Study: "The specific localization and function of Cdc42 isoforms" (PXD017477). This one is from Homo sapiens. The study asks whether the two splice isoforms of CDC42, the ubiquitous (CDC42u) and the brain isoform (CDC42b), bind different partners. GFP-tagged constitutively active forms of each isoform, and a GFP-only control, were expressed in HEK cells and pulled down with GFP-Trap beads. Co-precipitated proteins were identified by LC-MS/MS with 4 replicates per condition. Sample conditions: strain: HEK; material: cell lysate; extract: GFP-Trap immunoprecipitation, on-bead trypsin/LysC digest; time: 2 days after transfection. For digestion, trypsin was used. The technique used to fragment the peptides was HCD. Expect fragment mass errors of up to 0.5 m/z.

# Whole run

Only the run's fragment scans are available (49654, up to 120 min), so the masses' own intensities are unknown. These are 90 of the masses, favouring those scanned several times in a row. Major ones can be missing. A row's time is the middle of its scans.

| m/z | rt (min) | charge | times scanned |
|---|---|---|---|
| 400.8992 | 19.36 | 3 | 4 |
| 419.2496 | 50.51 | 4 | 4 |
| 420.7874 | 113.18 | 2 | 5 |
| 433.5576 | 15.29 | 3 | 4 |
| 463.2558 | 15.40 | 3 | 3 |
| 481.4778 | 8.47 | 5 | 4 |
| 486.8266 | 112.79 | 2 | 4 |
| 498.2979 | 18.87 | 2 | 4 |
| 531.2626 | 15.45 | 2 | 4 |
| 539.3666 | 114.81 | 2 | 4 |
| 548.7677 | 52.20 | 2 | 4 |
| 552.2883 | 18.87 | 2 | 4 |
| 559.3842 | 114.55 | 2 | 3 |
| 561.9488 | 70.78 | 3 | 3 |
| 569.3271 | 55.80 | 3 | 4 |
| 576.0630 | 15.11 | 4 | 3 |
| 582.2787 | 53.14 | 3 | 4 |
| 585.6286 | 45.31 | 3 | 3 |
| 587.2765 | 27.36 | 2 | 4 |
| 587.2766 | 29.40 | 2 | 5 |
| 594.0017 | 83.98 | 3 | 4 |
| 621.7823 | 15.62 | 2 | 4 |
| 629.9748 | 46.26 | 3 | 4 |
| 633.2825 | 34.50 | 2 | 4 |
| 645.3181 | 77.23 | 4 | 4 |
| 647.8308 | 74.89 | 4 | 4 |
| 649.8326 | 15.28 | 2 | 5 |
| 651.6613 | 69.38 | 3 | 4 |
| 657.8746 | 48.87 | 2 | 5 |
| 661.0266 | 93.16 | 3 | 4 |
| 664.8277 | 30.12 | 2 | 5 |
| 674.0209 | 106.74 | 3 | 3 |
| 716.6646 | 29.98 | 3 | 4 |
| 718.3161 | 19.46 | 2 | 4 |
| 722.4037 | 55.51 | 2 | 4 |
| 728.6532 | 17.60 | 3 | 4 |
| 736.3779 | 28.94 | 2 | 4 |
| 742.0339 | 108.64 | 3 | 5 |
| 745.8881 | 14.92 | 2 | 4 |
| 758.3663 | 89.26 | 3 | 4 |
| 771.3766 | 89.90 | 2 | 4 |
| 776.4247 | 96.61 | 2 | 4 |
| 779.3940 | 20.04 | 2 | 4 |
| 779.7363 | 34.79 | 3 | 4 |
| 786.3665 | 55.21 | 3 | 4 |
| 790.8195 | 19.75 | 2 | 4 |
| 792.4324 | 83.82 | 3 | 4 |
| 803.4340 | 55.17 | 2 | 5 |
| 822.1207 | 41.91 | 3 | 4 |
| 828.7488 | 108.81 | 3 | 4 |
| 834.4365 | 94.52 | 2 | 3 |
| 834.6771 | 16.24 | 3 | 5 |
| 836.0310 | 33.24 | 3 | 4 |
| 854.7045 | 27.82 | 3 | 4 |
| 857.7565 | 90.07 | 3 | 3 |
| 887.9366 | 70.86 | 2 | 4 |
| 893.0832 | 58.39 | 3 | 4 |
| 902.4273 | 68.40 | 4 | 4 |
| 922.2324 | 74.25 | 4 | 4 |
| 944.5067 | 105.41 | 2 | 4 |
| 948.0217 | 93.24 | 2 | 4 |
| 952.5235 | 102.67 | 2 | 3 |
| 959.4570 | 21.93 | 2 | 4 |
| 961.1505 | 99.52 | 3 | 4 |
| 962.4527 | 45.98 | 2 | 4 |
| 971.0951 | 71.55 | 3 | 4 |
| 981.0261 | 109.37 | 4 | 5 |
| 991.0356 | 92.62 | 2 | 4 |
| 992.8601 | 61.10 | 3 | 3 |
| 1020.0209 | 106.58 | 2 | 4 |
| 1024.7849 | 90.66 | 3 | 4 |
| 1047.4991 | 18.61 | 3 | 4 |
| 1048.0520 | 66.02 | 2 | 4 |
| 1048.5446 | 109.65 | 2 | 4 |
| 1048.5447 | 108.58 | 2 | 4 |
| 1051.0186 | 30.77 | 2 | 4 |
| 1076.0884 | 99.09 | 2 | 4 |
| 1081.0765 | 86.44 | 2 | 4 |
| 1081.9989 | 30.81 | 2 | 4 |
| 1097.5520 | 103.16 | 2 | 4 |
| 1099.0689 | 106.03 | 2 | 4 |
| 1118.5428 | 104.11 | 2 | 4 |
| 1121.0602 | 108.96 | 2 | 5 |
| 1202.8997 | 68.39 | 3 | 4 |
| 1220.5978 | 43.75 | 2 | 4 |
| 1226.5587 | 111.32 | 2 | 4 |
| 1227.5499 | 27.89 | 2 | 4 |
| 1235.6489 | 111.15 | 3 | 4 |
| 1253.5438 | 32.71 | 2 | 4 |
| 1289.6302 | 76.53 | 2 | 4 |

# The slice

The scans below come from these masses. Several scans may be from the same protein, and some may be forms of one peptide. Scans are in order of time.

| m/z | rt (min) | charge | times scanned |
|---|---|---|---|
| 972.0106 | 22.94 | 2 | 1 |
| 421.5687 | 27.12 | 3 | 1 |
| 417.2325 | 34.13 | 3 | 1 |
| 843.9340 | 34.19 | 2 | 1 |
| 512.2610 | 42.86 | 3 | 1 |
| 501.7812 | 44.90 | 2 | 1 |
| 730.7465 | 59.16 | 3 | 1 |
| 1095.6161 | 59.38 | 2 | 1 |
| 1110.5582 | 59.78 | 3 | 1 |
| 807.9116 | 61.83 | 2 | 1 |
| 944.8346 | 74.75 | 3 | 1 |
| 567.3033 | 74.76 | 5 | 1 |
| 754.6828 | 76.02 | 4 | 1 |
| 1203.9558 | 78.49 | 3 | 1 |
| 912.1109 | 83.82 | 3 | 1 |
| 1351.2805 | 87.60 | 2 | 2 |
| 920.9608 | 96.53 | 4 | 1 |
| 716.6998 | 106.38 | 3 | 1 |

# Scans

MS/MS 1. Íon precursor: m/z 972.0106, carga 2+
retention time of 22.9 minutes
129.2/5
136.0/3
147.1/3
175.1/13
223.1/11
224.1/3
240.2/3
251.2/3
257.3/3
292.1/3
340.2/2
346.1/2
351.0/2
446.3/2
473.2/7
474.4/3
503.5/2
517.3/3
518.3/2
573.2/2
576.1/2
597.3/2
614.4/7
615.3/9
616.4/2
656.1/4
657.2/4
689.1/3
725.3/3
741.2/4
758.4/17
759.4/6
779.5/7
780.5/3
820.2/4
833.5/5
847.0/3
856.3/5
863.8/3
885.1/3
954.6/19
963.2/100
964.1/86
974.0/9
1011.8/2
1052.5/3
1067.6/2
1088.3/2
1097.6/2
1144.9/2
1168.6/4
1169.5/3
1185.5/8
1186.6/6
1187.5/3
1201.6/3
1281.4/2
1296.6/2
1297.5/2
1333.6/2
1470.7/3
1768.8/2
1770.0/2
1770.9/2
Matched peaks: 175.1: y1; 473.2: y4; 779.5: y13++; 517.3: b4; 1470.7: b12; 1768.8: b15; 856.3: y7-NH3; 1097.6: y9-NH3; 1296.6: y11-NH3; 240.2: b2-NH3; 741.2: b6-NH3; 1052.5: b9-H2O; 758.4: b6 or y6; 1185.5: y10 or b10; 963.2: prec-H2O++; 1297.5: y11-NH3 13C
Top hit: QKEMLQAQLDREAQVR, probability 0.99

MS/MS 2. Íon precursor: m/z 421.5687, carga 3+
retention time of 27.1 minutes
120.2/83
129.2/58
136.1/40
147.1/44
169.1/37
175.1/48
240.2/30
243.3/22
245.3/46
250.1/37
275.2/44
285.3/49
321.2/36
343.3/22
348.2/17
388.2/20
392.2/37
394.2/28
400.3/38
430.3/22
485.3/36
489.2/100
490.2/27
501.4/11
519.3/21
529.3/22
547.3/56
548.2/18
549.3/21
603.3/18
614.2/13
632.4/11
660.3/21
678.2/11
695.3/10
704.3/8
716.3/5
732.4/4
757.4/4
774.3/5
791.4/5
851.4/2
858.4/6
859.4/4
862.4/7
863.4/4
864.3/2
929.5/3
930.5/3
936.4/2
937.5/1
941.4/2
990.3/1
Matched peaks: 147.1: y1; 250.1: y2; 321.2: y3; 392.2: y4; 489.2: y5; 245.3: y5++; 603.3: y6; 716.3: y7; 400.3: b4; 547.3: b5; 660.3: b6; 774.3: b7; 129.2: y1-H2O; 529.3: b5-H2O; 757.4: b7-NH3; 519.3: a5; 120.2: immonium F; 490.2: y5 13C; 548.2: b5 13C
Top hit: KATVFLNPAACK, probability 0.90

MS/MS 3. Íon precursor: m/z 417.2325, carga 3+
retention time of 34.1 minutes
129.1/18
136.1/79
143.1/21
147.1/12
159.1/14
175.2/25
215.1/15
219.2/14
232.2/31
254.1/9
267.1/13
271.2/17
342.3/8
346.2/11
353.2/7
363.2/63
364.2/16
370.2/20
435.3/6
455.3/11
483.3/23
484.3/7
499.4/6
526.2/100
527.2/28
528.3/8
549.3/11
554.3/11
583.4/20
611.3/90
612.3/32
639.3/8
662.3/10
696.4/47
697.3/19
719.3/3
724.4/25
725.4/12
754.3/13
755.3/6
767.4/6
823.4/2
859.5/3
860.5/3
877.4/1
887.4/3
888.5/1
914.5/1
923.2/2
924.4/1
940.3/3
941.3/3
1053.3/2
Matched peaks: 175.2: y1; 232.2: y2; 363.2: y3; 526.2: y4; 639.3: y5; 696.4: y6; 767.4: y7; 271.2: b2; 370.2: b3; 483.3: b4; 554.3: b5; 611.3: b6; 724.4: b7; 887.4: b8; 215.1: y2-NH3; 346.2: y3-NH3; 254.1: b2-NH3; 353.2: b3-NH3; 435.3: b8-H2O++; 342.3: a3; 455.3: a4; 859.5: a8; 136.1: immonium Y; 364.2: y3 13C; 484.3: b4 13C; 527.2: y4 13C; 612.3: b6 13C; 697.3: y6 13C; 725.4: b7 13C; 888.5: b8 13C
Top hit: NRVLAGLYMGR, probability 0.99

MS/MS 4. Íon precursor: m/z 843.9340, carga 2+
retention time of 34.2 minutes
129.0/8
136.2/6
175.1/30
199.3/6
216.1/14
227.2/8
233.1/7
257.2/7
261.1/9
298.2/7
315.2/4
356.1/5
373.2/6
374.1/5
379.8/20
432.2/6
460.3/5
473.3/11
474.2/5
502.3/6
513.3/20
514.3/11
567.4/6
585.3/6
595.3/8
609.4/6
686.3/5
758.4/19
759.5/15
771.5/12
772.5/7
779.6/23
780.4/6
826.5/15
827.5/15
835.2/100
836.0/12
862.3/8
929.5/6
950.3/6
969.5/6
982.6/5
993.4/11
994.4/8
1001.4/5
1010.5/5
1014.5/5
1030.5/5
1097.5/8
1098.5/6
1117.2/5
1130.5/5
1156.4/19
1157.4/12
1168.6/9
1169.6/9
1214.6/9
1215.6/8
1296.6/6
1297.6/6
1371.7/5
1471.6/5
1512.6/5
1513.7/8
Compared with scan 1, this peptide measures about 256.15 Da lighter. The peaks in common include scan 1's y1, y4 and y13++. Shifted by that mass: scan 1's b4 to 261.1 (b2 here), b12 to 1214.6 (b10 here), b15 to 1512.6 (b13 here).
Matched peaks: 175.1: y1; 473.3: y4; 758.4: y6; 779.6: y13++; 261.1: b2; 374.1: b3; 502.3: b4; 929.5: b8; 1214.6: b10; 1512.6: b13; 257.2: y2-NH3; 585.3: y5-NH3; 969.5: y8-NH3; 1097.5: y9-NH3; 1168.6: y10-NH3; 1296.6: y11-NH3; 356.1: b3-H2O; 233.1: a2; 835.2: prec-H2O++; 1098.5: y9-NH3 13C; 1215.6: b10 13C
Top hit: EMLQAQLDREAQVR, probability 0.99

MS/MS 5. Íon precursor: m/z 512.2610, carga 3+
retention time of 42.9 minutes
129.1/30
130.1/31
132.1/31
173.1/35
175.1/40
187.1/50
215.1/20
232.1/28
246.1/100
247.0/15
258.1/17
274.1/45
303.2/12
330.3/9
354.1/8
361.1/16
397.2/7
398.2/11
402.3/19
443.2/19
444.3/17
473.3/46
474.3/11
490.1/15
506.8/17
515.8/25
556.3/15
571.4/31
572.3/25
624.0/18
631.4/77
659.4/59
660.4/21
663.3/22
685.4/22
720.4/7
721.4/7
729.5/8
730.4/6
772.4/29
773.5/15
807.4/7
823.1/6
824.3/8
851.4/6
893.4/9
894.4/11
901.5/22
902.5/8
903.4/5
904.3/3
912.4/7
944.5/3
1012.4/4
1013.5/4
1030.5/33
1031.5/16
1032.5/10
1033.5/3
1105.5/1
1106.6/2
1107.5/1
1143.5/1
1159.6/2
Matched peaks: 175.1: y1; 303.2: y2; 402.3: y3; 473.3: y4; 572.3: y5; 659.4: y6; 330.3: y6++; 772.4: y7; 258.1: y7+++; 901.5: y8; 1030.5: y9; 515.8: y9++; 631.4: y11++; 274.1: b2; 246.1: a2; 474.3: y4 13C; 660.4: y6 13C; 773.5: y7 13C; 902.5: y8 13C; 1031.5: y9 13C
Top hit: SWCQEELSVAVKR, probability 0.90

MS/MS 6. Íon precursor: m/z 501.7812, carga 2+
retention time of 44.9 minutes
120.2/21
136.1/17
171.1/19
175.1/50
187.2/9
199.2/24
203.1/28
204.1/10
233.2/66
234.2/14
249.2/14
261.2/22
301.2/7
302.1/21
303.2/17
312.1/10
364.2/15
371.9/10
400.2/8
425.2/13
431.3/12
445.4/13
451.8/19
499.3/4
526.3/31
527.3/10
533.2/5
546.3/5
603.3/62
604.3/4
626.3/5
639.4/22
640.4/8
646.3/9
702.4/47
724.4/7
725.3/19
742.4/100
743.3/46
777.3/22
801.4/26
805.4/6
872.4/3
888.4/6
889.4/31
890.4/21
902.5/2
Matched peaks: 175.1: y1; 312.1: y2; 425.2: y3; 526.3: y4; 639.4: y5; 742.4: y6; 371.9: y6++; 889.4: y7; 445.4: y7++; 261.2: b2; 364.2: b3; 724.4: y6-H2O; 725.3: y6-NH3; 872.4: y7-NH3; 233.2: a2; 120.2: immonium F; 527.3: y4 13C; 640.4: y5 13C; 743.3: y6 13C; 890.4: y7 13C
Top hit: LFCLTLHR, probability 0.90

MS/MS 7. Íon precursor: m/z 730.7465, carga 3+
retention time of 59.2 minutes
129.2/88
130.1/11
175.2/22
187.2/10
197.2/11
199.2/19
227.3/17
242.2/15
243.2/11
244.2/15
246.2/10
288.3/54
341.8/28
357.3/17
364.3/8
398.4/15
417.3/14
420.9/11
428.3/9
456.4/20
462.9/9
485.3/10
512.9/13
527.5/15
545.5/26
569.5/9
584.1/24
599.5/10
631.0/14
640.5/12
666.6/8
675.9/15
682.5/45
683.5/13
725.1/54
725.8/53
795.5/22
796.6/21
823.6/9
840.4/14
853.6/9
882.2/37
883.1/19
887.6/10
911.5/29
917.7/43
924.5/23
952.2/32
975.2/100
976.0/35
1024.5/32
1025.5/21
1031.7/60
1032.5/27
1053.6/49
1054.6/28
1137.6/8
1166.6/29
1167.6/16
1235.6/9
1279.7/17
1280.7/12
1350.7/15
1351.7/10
Matched peaks: 175.2: y1; 288.3: y2; 417.3: y3; 545.5: y4; 682.5: y5; 341.8: y5++; 795.5: y6; 398.4: y6++; 924.5: y7; 462.9: y7++; 1053.6: y8; 1166.6: y9; 584.1: y9++; 1279.7: y10; 640.5: y10++; 1350.7: y11; 675.9: y11++; 853.6: y14++; 882.2: y15++; 917.7: y16++; 975.2: y17++; 1031.7: y18++; 242.2: b2; 357.3: b3; 428.3: b4; 485.3: b5; 364.3: b7++; 840.4: b8; 420.9: b8++; 911.5: b9; 456.4: b9++; 1024.5: b10; 512.9: b10++; 1137.6: b11; 823.6: b15++; 887.6: b16++; 952.2: b17++; 569.5: b11++ or y14+++; 725.1: prec-H2O+++; 683.5: y5 13C; 1025.5: b10 13C; 1054.6: y8 13C; 1167.6: y9 13C; 1280.7: y10 13C; 1351.7: y11 13C
Top hit: KLDAGNQLALIEELHKEIR, probability 0.99

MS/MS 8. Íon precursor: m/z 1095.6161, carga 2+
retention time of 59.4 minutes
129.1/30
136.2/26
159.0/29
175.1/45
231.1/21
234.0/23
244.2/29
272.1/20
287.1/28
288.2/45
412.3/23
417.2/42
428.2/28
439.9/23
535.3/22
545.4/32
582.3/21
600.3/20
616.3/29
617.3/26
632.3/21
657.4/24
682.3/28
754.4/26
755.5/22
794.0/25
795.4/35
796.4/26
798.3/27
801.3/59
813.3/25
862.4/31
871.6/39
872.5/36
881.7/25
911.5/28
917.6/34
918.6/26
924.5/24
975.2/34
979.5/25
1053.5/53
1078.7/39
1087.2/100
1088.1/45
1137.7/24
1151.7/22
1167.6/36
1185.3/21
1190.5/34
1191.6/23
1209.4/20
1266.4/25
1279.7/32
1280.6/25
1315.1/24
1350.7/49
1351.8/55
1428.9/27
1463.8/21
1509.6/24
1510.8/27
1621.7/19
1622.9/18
The same neutral mass as scan 7, at another charge and at about the same time. Shared peaks include scan 7's y5, y6, y7, y8, y10, y11, y16++ and y17++.
Matched peaks: 175.1: y1; 288.2: y2; 417.2: y3; 545.4: y4; 682.3: y5; 795.4: y6; 924.5: y7; 1053.5: y8; 1279.7: y10; 1350.7: y11; 1463.8: y12; 917.6: y16++; 975.2: y17++; 428.2: b4; 911.5: b9; 1137.7: b11; 582.3: b6-NH3; 1280.6: y10 13C
Top hit: KLDAGNQLALIEELHKEIR, probability 0.99

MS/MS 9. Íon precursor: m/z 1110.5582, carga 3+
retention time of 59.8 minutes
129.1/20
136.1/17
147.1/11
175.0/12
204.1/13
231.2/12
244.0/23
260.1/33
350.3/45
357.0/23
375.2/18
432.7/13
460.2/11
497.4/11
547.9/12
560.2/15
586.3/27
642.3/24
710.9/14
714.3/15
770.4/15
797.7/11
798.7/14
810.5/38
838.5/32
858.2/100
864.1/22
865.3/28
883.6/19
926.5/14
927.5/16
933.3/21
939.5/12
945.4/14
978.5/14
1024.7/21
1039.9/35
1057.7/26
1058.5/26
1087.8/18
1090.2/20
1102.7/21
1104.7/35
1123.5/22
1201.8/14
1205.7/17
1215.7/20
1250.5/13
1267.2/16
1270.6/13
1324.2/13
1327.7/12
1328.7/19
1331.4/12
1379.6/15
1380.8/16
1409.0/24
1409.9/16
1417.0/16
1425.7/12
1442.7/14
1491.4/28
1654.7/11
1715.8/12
Matched peaks: 147.1: y1; 260.1: y2; 375.2: y3; 642.3: y6; 883.6: y8; 1327.7: y12; 838.5: y15++; 1380.8: y25++; 1409.0: y26++; 1039.9: y28+++; 350.3: b3; 927.5: b8; 1425.7: b13; 129.1: y1-H2O; 810.5: b22-H2O+++; 770.4: a7; 1442.7: y13 or b26++; 1104.7: prec-H2O+++; 136.1: immonium Y
Top hit: VLHYGDLEESPQGEVPHDSLQ[Deamidated]DKLPVADIK, probability 0.50 or VLHYGDLEESPQ[Deamidated]GEVPHDSLQDKLPVADIK, probability 0.20

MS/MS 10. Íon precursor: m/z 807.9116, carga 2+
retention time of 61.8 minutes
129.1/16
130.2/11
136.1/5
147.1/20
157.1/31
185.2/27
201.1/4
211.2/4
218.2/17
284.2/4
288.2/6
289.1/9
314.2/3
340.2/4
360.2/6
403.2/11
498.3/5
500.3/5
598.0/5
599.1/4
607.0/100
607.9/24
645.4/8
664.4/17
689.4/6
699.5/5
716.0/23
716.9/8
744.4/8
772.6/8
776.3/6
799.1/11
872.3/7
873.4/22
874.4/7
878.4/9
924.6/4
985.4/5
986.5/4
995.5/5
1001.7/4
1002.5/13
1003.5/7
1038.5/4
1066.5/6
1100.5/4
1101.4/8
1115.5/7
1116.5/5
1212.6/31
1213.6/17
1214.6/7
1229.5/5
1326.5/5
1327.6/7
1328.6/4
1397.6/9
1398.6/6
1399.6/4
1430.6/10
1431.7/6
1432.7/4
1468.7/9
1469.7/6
Matched peaks: 147.1: y1; 218.2: y2; 289.1: y3; 360.2: y4; 645.4: y6; 744.4: y7; 873.4: y8; 1002.5: y9; 1115.5: y10; 1212.6: y11; 607.0: y11++; 1327.6: y12; 664.4: y12++; 1430.6: y13; 716.0: y13++; 772.6: y14++; 185.2: b2; 288.2: b3; 403.2: b4; 500.3: b5; 1326.5: b12; 1397.6: b13; 1468.7: b14; 129.1: y1-H2O; 201.1: y2-NH3; 985.4: y9-NH3; 157.1: a2; 799.1: prec-H2O++; 874.4: y8 13C; 986.5: y9-NH3 13C; 1003.5: y9 13C; 1116.5: y10 13C; 1213.6: y11 13C; 1328.6: y12 13C; 1398.6: b13 13C; 1431.7: y13 13C; 1469.7: b14 13C
Top hit: ALCDPLEEVREAAAK, probability 0.90

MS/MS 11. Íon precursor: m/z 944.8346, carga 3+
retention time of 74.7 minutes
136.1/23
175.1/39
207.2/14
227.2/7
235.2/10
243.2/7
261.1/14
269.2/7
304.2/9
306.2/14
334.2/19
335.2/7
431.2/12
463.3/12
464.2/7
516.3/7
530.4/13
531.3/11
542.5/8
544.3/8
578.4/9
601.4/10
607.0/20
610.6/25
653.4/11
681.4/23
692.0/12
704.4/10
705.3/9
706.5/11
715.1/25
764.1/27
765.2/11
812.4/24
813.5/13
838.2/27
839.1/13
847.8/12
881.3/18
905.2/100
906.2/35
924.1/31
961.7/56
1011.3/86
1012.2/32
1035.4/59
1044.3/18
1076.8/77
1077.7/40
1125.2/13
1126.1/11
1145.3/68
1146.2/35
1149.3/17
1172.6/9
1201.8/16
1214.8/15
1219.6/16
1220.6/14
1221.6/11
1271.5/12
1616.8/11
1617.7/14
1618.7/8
Matched peaks: 175.1: y1; 542.5: y9++; 607.0: y10++; 715.1: y12++; 905.2: y16++; 961.7: y17++; 1011.3: y18++; 1076.8: y19++; 1145.3: y20++; 1201.8: y21++; 431.2: b4; 544.3: b5; 681.4: b6; 812.4: b7; 516.3: a5; 653.4: y5-H2O or a6; 813.5: b7 13C
Top hit: GLMELHMVLPAPDTDEKNGLNLLRR, probability 0.90

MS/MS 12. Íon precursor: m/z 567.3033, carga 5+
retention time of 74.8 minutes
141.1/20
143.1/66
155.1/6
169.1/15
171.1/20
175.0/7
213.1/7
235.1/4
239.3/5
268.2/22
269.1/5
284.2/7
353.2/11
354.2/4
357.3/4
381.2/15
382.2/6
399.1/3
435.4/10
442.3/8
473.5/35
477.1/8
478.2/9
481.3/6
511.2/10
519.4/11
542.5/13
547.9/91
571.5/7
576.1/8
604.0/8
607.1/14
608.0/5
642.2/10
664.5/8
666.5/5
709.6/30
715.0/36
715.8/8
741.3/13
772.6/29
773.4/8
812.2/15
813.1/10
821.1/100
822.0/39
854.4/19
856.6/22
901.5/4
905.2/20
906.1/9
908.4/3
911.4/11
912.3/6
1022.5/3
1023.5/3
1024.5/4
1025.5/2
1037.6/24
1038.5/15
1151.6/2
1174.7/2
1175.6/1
The same neutral mass as scan 11, in a different charge state and at about the same time. Recurring here: scan 11's y1, y9++, y10++, y12++ and y16++.
Matched peaks: 175.0: y1; 478.2: y8++; 542.5: y9++; 607.1: y10++; 715.0: y12++; 477.1: y12+++; 772.6: y13++; 821.1: y14++; 547.9: y14+++; 856.6: y15++; 571.5: y15+++; 905.2: y16++; 604.0: y16+++; 171.1: b2; 911.4: b8; 1024.5: b9; 284.2: b3-H2O; 1174.7: b11-H2O; 143.1: a2; 812.2: b7 or y14-H2O++; 912.3: b8 13C; 1025.5: b9 13C; 1175.6: b11-H2O 13C
Top hit: GLMELHMVLPAPDTDEKNGLNLLRR, probability 0.99

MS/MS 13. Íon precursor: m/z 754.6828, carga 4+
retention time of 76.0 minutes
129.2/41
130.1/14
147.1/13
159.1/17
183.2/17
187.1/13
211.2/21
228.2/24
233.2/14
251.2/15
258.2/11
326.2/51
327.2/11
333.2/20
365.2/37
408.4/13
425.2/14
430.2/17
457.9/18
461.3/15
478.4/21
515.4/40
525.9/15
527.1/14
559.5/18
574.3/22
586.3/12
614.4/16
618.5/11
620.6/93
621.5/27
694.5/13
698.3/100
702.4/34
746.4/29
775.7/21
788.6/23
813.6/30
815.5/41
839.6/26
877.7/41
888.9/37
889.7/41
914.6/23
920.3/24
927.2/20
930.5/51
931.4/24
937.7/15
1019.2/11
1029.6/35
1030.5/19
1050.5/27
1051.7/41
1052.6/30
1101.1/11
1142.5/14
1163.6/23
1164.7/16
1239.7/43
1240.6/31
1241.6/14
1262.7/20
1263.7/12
Matched peaks: 147.1: y1; 333.2: y3; 461.3: y4; 574.3: y5; 702.4: y6; 815.5: y7; 408.4: y7++; 914.6: y8; 457.9: y8++; 1029.6: y9; 515.4: y9++; 1239.7: y11; 620.6: y11++; 813.6: y15++; 877.7: y16++; 927.2: y17++; 618.5: y17+++; 1019.2: y19++; 930.5: y26+++; 228.2: b2; 365.2: b3; 183.2: b3++; 478.4: b4; 694.5: b6; 1050.5: b10; 525.9: b10++; 1163.6: b11; 1262.7: b12; 839.6: b16++; 888.9: b17++; 937.7: b18++; 1051.7: b20++; 1101.1: b21++; 129.2: y1-H2O; 258.2: y2-H2O; 1030.5: y9 13C; 1164.7: b11 13C; 1240.6: y11 13C; 1263.7: b12 13C
Top hit: VQHITDATLAIVKGETVPLDVLQIKGEK, probability 0.99

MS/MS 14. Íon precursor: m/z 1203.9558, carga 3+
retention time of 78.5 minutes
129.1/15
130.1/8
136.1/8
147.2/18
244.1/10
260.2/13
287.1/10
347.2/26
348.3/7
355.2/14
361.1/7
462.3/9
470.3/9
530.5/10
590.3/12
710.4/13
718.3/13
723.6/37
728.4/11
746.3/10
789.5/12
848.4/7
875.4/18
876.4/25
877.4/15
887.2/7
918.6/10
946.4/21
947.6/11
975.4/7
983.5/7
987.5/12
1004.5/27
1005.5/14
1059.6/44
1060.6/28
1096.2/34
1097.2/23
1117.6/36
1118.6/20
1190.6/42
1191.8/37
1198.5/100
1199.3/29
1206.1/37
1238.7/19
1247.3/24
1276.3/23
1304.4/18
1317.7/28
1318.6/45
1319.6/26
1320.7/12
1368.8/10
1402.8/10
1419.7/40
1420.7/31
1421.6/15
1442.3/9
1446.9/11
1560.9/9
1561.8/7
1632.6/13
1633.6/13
Matched peaks: 147.2: y1; 260.2: y2; 347.2: y3; 462.3: y4; 590.3: y5; 718.3: y6; 789.5: y7; 876.4: y8; 1004.5: y9; 1117.6: y10; 1317.7: y12; 723.6: y13++; 1560.9: y14; 983.5: y17++; 1096.2: y20++; 1276.3: y23++; 470.3: b4; 728.4: b6; 875.4: b7; 946.4: b8; 1059.6: b9; 530.5: b9++; 1318.6: b11; 1419.7: b12; 887.2: b16++; 1247.3: b22++; 1446.9: b26++; 1632.6: b29++; 129.1: y1-H2O; 987.5: y9-NH3; 975.4: y17-NH3++; 710.4: b6-H2O or b12++; 1190.6: b10 or b21++; 136.1: immonium Y; 877.4: y8 13C; 947.6: b8 13C; 1005.5: y9 13C; 1060.6: b9 13C; 1118.6: y10 13C; 1319.6: b11 13C; 1420.7: b12 13C
Top hit: LVTREEFAIMQTPAGELYDKSIIQSAQQDSIK, probability 0.99

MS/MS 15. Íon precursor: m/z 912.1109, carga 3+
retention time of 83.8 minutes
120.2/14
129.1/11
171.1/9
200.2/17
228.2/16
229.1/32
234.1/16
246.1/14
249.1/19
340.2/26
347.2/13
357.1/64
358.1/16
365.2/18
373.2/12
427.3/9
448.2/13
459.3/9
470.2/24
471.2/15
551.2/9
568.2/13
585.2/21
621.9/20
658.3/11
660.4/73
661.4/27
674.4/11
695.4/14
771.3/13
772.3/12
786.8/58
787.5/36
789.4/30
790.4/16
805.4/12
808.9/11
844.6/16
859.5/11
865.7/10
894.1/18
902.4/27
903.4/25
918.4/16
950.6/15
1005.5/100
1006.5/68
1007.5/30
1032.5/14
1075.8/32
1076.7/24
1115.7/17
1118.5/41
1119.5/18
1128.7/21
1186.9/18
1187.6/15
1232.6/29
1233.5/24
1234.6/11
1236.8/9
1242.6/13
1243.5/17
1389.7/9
Matched peaks: 234.1: y2; 347.2: y3; 448.2: y4; 660.4: y6; 789.4: y7; 902.4: y8; 1005.5: y9; 1118.5: y10; 1232.6: y11; 1075.8: y19++; 229.1: b2; 357.1: b3; 470.2: b4; 585.2: b5; 1242.6: b11; 621.9: b11++; 1389.7: b12; 695.4: b12++; 808.9: b14++; 865.7: b15++; 129.1: y1-H2O; 771.3: y7-H2O; 340.2: b3-NH3; 568.2: b5-NH3; 358.1: b3 13C; 661.4: y6 13C; 790.4: y7 13C; 1006.5: y9 13C; 1119.5: y10 13C; 1233.5: y11 13C
Top hit: NNQLDPTSKEDFLNICIEPDTISK, probability 0.90

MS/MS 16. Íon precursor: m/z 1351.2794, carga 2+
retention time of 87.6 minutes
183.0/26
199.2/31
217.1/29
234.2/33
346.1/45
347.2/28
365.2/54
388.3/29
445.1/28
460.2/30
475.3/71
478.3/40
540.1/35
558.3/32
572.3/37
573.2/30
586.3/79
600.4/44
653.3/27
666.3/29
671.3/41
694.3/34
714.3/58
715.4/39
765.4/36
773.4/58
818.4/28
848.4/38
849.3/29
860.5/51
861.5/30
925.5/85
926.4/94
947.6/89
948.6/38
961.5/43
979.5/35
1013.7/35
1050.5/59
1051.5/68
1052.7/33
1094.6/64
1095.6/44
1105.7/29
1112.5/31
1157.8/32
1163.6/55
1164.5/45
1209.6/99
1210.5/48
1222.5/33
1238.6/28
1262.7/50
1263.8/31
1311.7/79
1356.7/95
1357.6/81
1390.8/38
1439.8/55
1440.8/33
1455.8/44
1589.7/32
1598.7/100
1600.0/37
Against scan 13, the neutral mass is about 314.16 Da lighter. Recurring here: that scan's b3, b4, b6, b10, b11 and b12. Shifted by that mass: that scan's y6 to 388.3 (y3 here), y8 to 600.4 (y5 here), y11 to 925.5 (y8 here).
Matched peaks: 388.3: y3; 600.4: y5; 925.5: y8; 1311.7: y12; 1439.8: y13; 365.2: b3; 478.3: b4; 694.3: b6; 765.4: b7; 979.5: b9; 1050.5: b10; 1163.6: b11; 1262.7: b12; 1390.8: b13; 1157.8: b22++; 460.2: b4-H2O; 848.4: b8-H2O; 961.5: b9-H2O; 666.3: a6; 1164.5: b11 13C; 1263.8: b12 13C; 1440.8: y13 13C
Top hit: VQHITDATLAIVKGETVPLDVLQIK, probability 0.99

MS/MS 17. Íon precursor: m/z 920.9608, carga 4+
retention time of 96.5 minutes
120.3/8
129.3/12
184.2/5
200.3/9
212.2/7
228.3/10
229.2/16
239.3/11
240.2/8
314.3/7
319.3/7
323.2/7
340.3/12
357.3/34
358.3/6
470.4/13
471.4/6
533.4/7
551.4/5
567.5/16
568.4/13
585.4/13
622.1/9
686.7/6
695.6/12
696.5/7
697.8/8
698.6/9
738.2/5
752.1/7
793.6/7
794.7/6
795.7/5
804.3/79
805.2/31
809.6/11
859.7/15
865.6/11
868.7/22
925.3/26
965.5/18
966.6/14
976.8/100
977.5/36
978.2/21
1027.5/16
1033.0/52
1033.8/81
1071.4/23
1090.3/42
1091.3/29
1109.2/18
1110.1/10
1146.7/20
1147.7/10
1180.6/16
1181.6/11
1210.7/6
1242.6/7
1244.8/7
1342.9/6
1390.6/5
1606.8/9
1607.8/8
Relative to scan 15, the neutral mass is about 946.50 Da heavier. Recurring here: scan 15's b2, b3, b4, b5, b11, b11++, b12++ and b15++. Moved by the same mass: scan 15's y2 to 1180.6 (y11 here).
Matched peaks: 319.3: y3; 533.4: y5; 793.6: y7; 965.5: y9; 1180.6: y11; 804.3: y15++; 868.7: y16++; 925.3: y17++; 976.8: y18++; 1090.3: y20++; 1146.7: y21++; 1071.4: y29+++; 1109.2: y30+++; 229.2: b2; 357.3: b3; 470.4: b4; 585.4: b5; 1242.6: b11; 622.1: b11++; 695.6: b12++; 752.1: b13++; 865.6: b15++; 859.7: y16-H2O++; 212.2: b2-NH3; 340.3: b3-NH3; 1033.0: y28+++ or y19++; 1606.8: y29++ or y15; 120.3: immonium F; 358.3: b3 13C; 966.6: y9 13C; 1181.6: y11 13C
Top hit: NNQLDPTSKEDFLNICIEPDTISKGDFITIGSR, probability 0.90

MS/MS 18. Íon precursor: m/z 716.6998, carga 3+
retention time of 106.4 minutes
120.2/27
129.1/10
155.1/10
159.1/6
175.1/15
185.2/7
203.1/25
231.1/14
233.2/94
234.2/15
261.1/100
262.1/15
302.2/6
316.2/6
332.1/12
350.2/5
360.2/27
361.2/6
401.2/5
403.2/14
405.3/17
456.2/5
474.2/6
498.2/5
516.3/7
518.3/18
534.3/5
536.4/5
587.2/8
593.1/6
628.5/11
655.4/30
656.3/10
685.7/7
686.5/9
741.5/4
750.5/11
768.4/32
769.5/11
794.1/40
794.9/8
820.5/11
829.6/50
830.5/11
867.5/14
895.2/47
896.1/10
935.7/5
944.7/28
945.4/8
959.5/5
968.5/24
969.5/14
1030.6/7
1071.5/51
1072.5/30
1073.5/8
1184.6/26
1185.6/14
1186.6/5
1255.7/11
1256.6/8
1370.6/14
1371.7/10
Matched peaks: 175.1: y1; 405.3: y3; 203.1: y3++; 518.3: y4; 655.4: y5; 768.4: y6; 867.5: y7; 968.5: y8; 1071.5: y9; 536.4: y9++; 1184.6: y10; 593.1: y10++; 1255.7: y11; 628.5: y11++; 1370.6: y12; 685.7: y12++; 794.1: y14++; 829.6: y15++; 895.2: y16++; 944.7: y17++; 261.1: b2; 360.2: b3; 741.5: y13-H2O++; 820.5: y15-H2O++; 233.2: a2; 534.3: a5; 750.5: y13++ or y6-H2O; 120.2: immonium F; 361.2: b3 13C; 656.3: y5 13C; 769.5: y6 13C; 969.5: y8 13C; 1072.5: y9 13C; 1185.6: y10 13C; 1256.6: y11 13C; 1371.7: y12 13C
Top hit: FLVMASEDALCTVLHLTER, probability 0.90

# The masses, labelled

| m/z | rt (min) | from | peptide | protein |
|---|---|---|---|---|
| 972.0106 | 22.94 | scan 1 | QKEMLQAQLDREAQVR | GCN1 |
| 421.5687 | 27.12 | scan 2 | KATVFLNPAACK | AGK |
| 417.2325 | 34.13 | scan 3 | NRVLAGLYMGR | GCN1 |
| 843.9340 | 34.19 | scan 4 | EMLQAQLDREAQVR | GCN1 |
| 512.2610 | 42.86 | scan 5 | SWCQEELSVAVKR | GCN1 |
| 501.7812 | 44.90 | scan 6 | LFCLTLHR | GCN1 |
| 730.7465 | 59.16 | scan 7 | KLDAGNQLALIEELHKEIR | GCN1 |
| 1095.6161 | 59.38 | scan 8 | KLDAGNQLALIEELHKEIR | GCN1 |
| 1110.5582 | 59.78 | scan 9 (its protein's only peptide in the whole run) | VLHYGDLEESPQGEVPHDSLQ[Deamidated]DKLPVADIK (uncertain) | ELMO1, if the peptide is right (rests on one peptide) |
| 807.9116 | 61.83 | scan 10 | ALCDPLEEVREAAAK | GCN1 |
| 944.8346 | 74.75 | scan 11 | GLMELHMVLPAPDTDEKNGLNLLRR | GCN1 |
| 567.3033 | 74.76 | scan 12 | GLMELHMVLPAPDTDEKNGLNLLRR | GCN1 |
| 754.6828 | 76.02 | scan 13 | VQHITDATLAIVKGETVPLDVLQIKGEK | AGK |
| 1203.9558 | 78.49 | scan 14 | LVTREEFAIMQTPAGELYDKSIIQSAQQDSIK | GCN1 |
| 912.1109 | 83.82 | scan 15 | NNQLDPTSKEDFLNICIEPDTISK | AGK |
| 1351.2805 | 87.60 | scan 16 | VQHITDATLAIVKGETVPLDVLQIK | AGK |
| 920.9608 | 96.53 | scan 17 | NNQLDPTSKEDFLNICIEPDTISKGDFITIGSR | AGK |
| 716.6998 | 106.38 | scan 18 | FLVMASEDALCTVLHLTER | GCN1 |

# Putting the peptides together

- Scans 1, 3, 4, 5, 6, 7, 8, 10, 11, 12, 14 and 18: 10 peptides of Stalled ribosome sensor GCN1 (GCN1, Q92616). These scans cover residues 53-60, 530-548, 757-788, 830-845, 937-949, 1105-1129, 1883-1893, 2013-2027 and 2222-2240 of its 2671 residues.
- Scans 2, 13, 15, 16 and 17: 5 peptides of Acylglycerol kinase, mitochondrial (AGK, Q53H12). These scans cover residues 62-73, 172-199 and 319-351 of its 422 residues.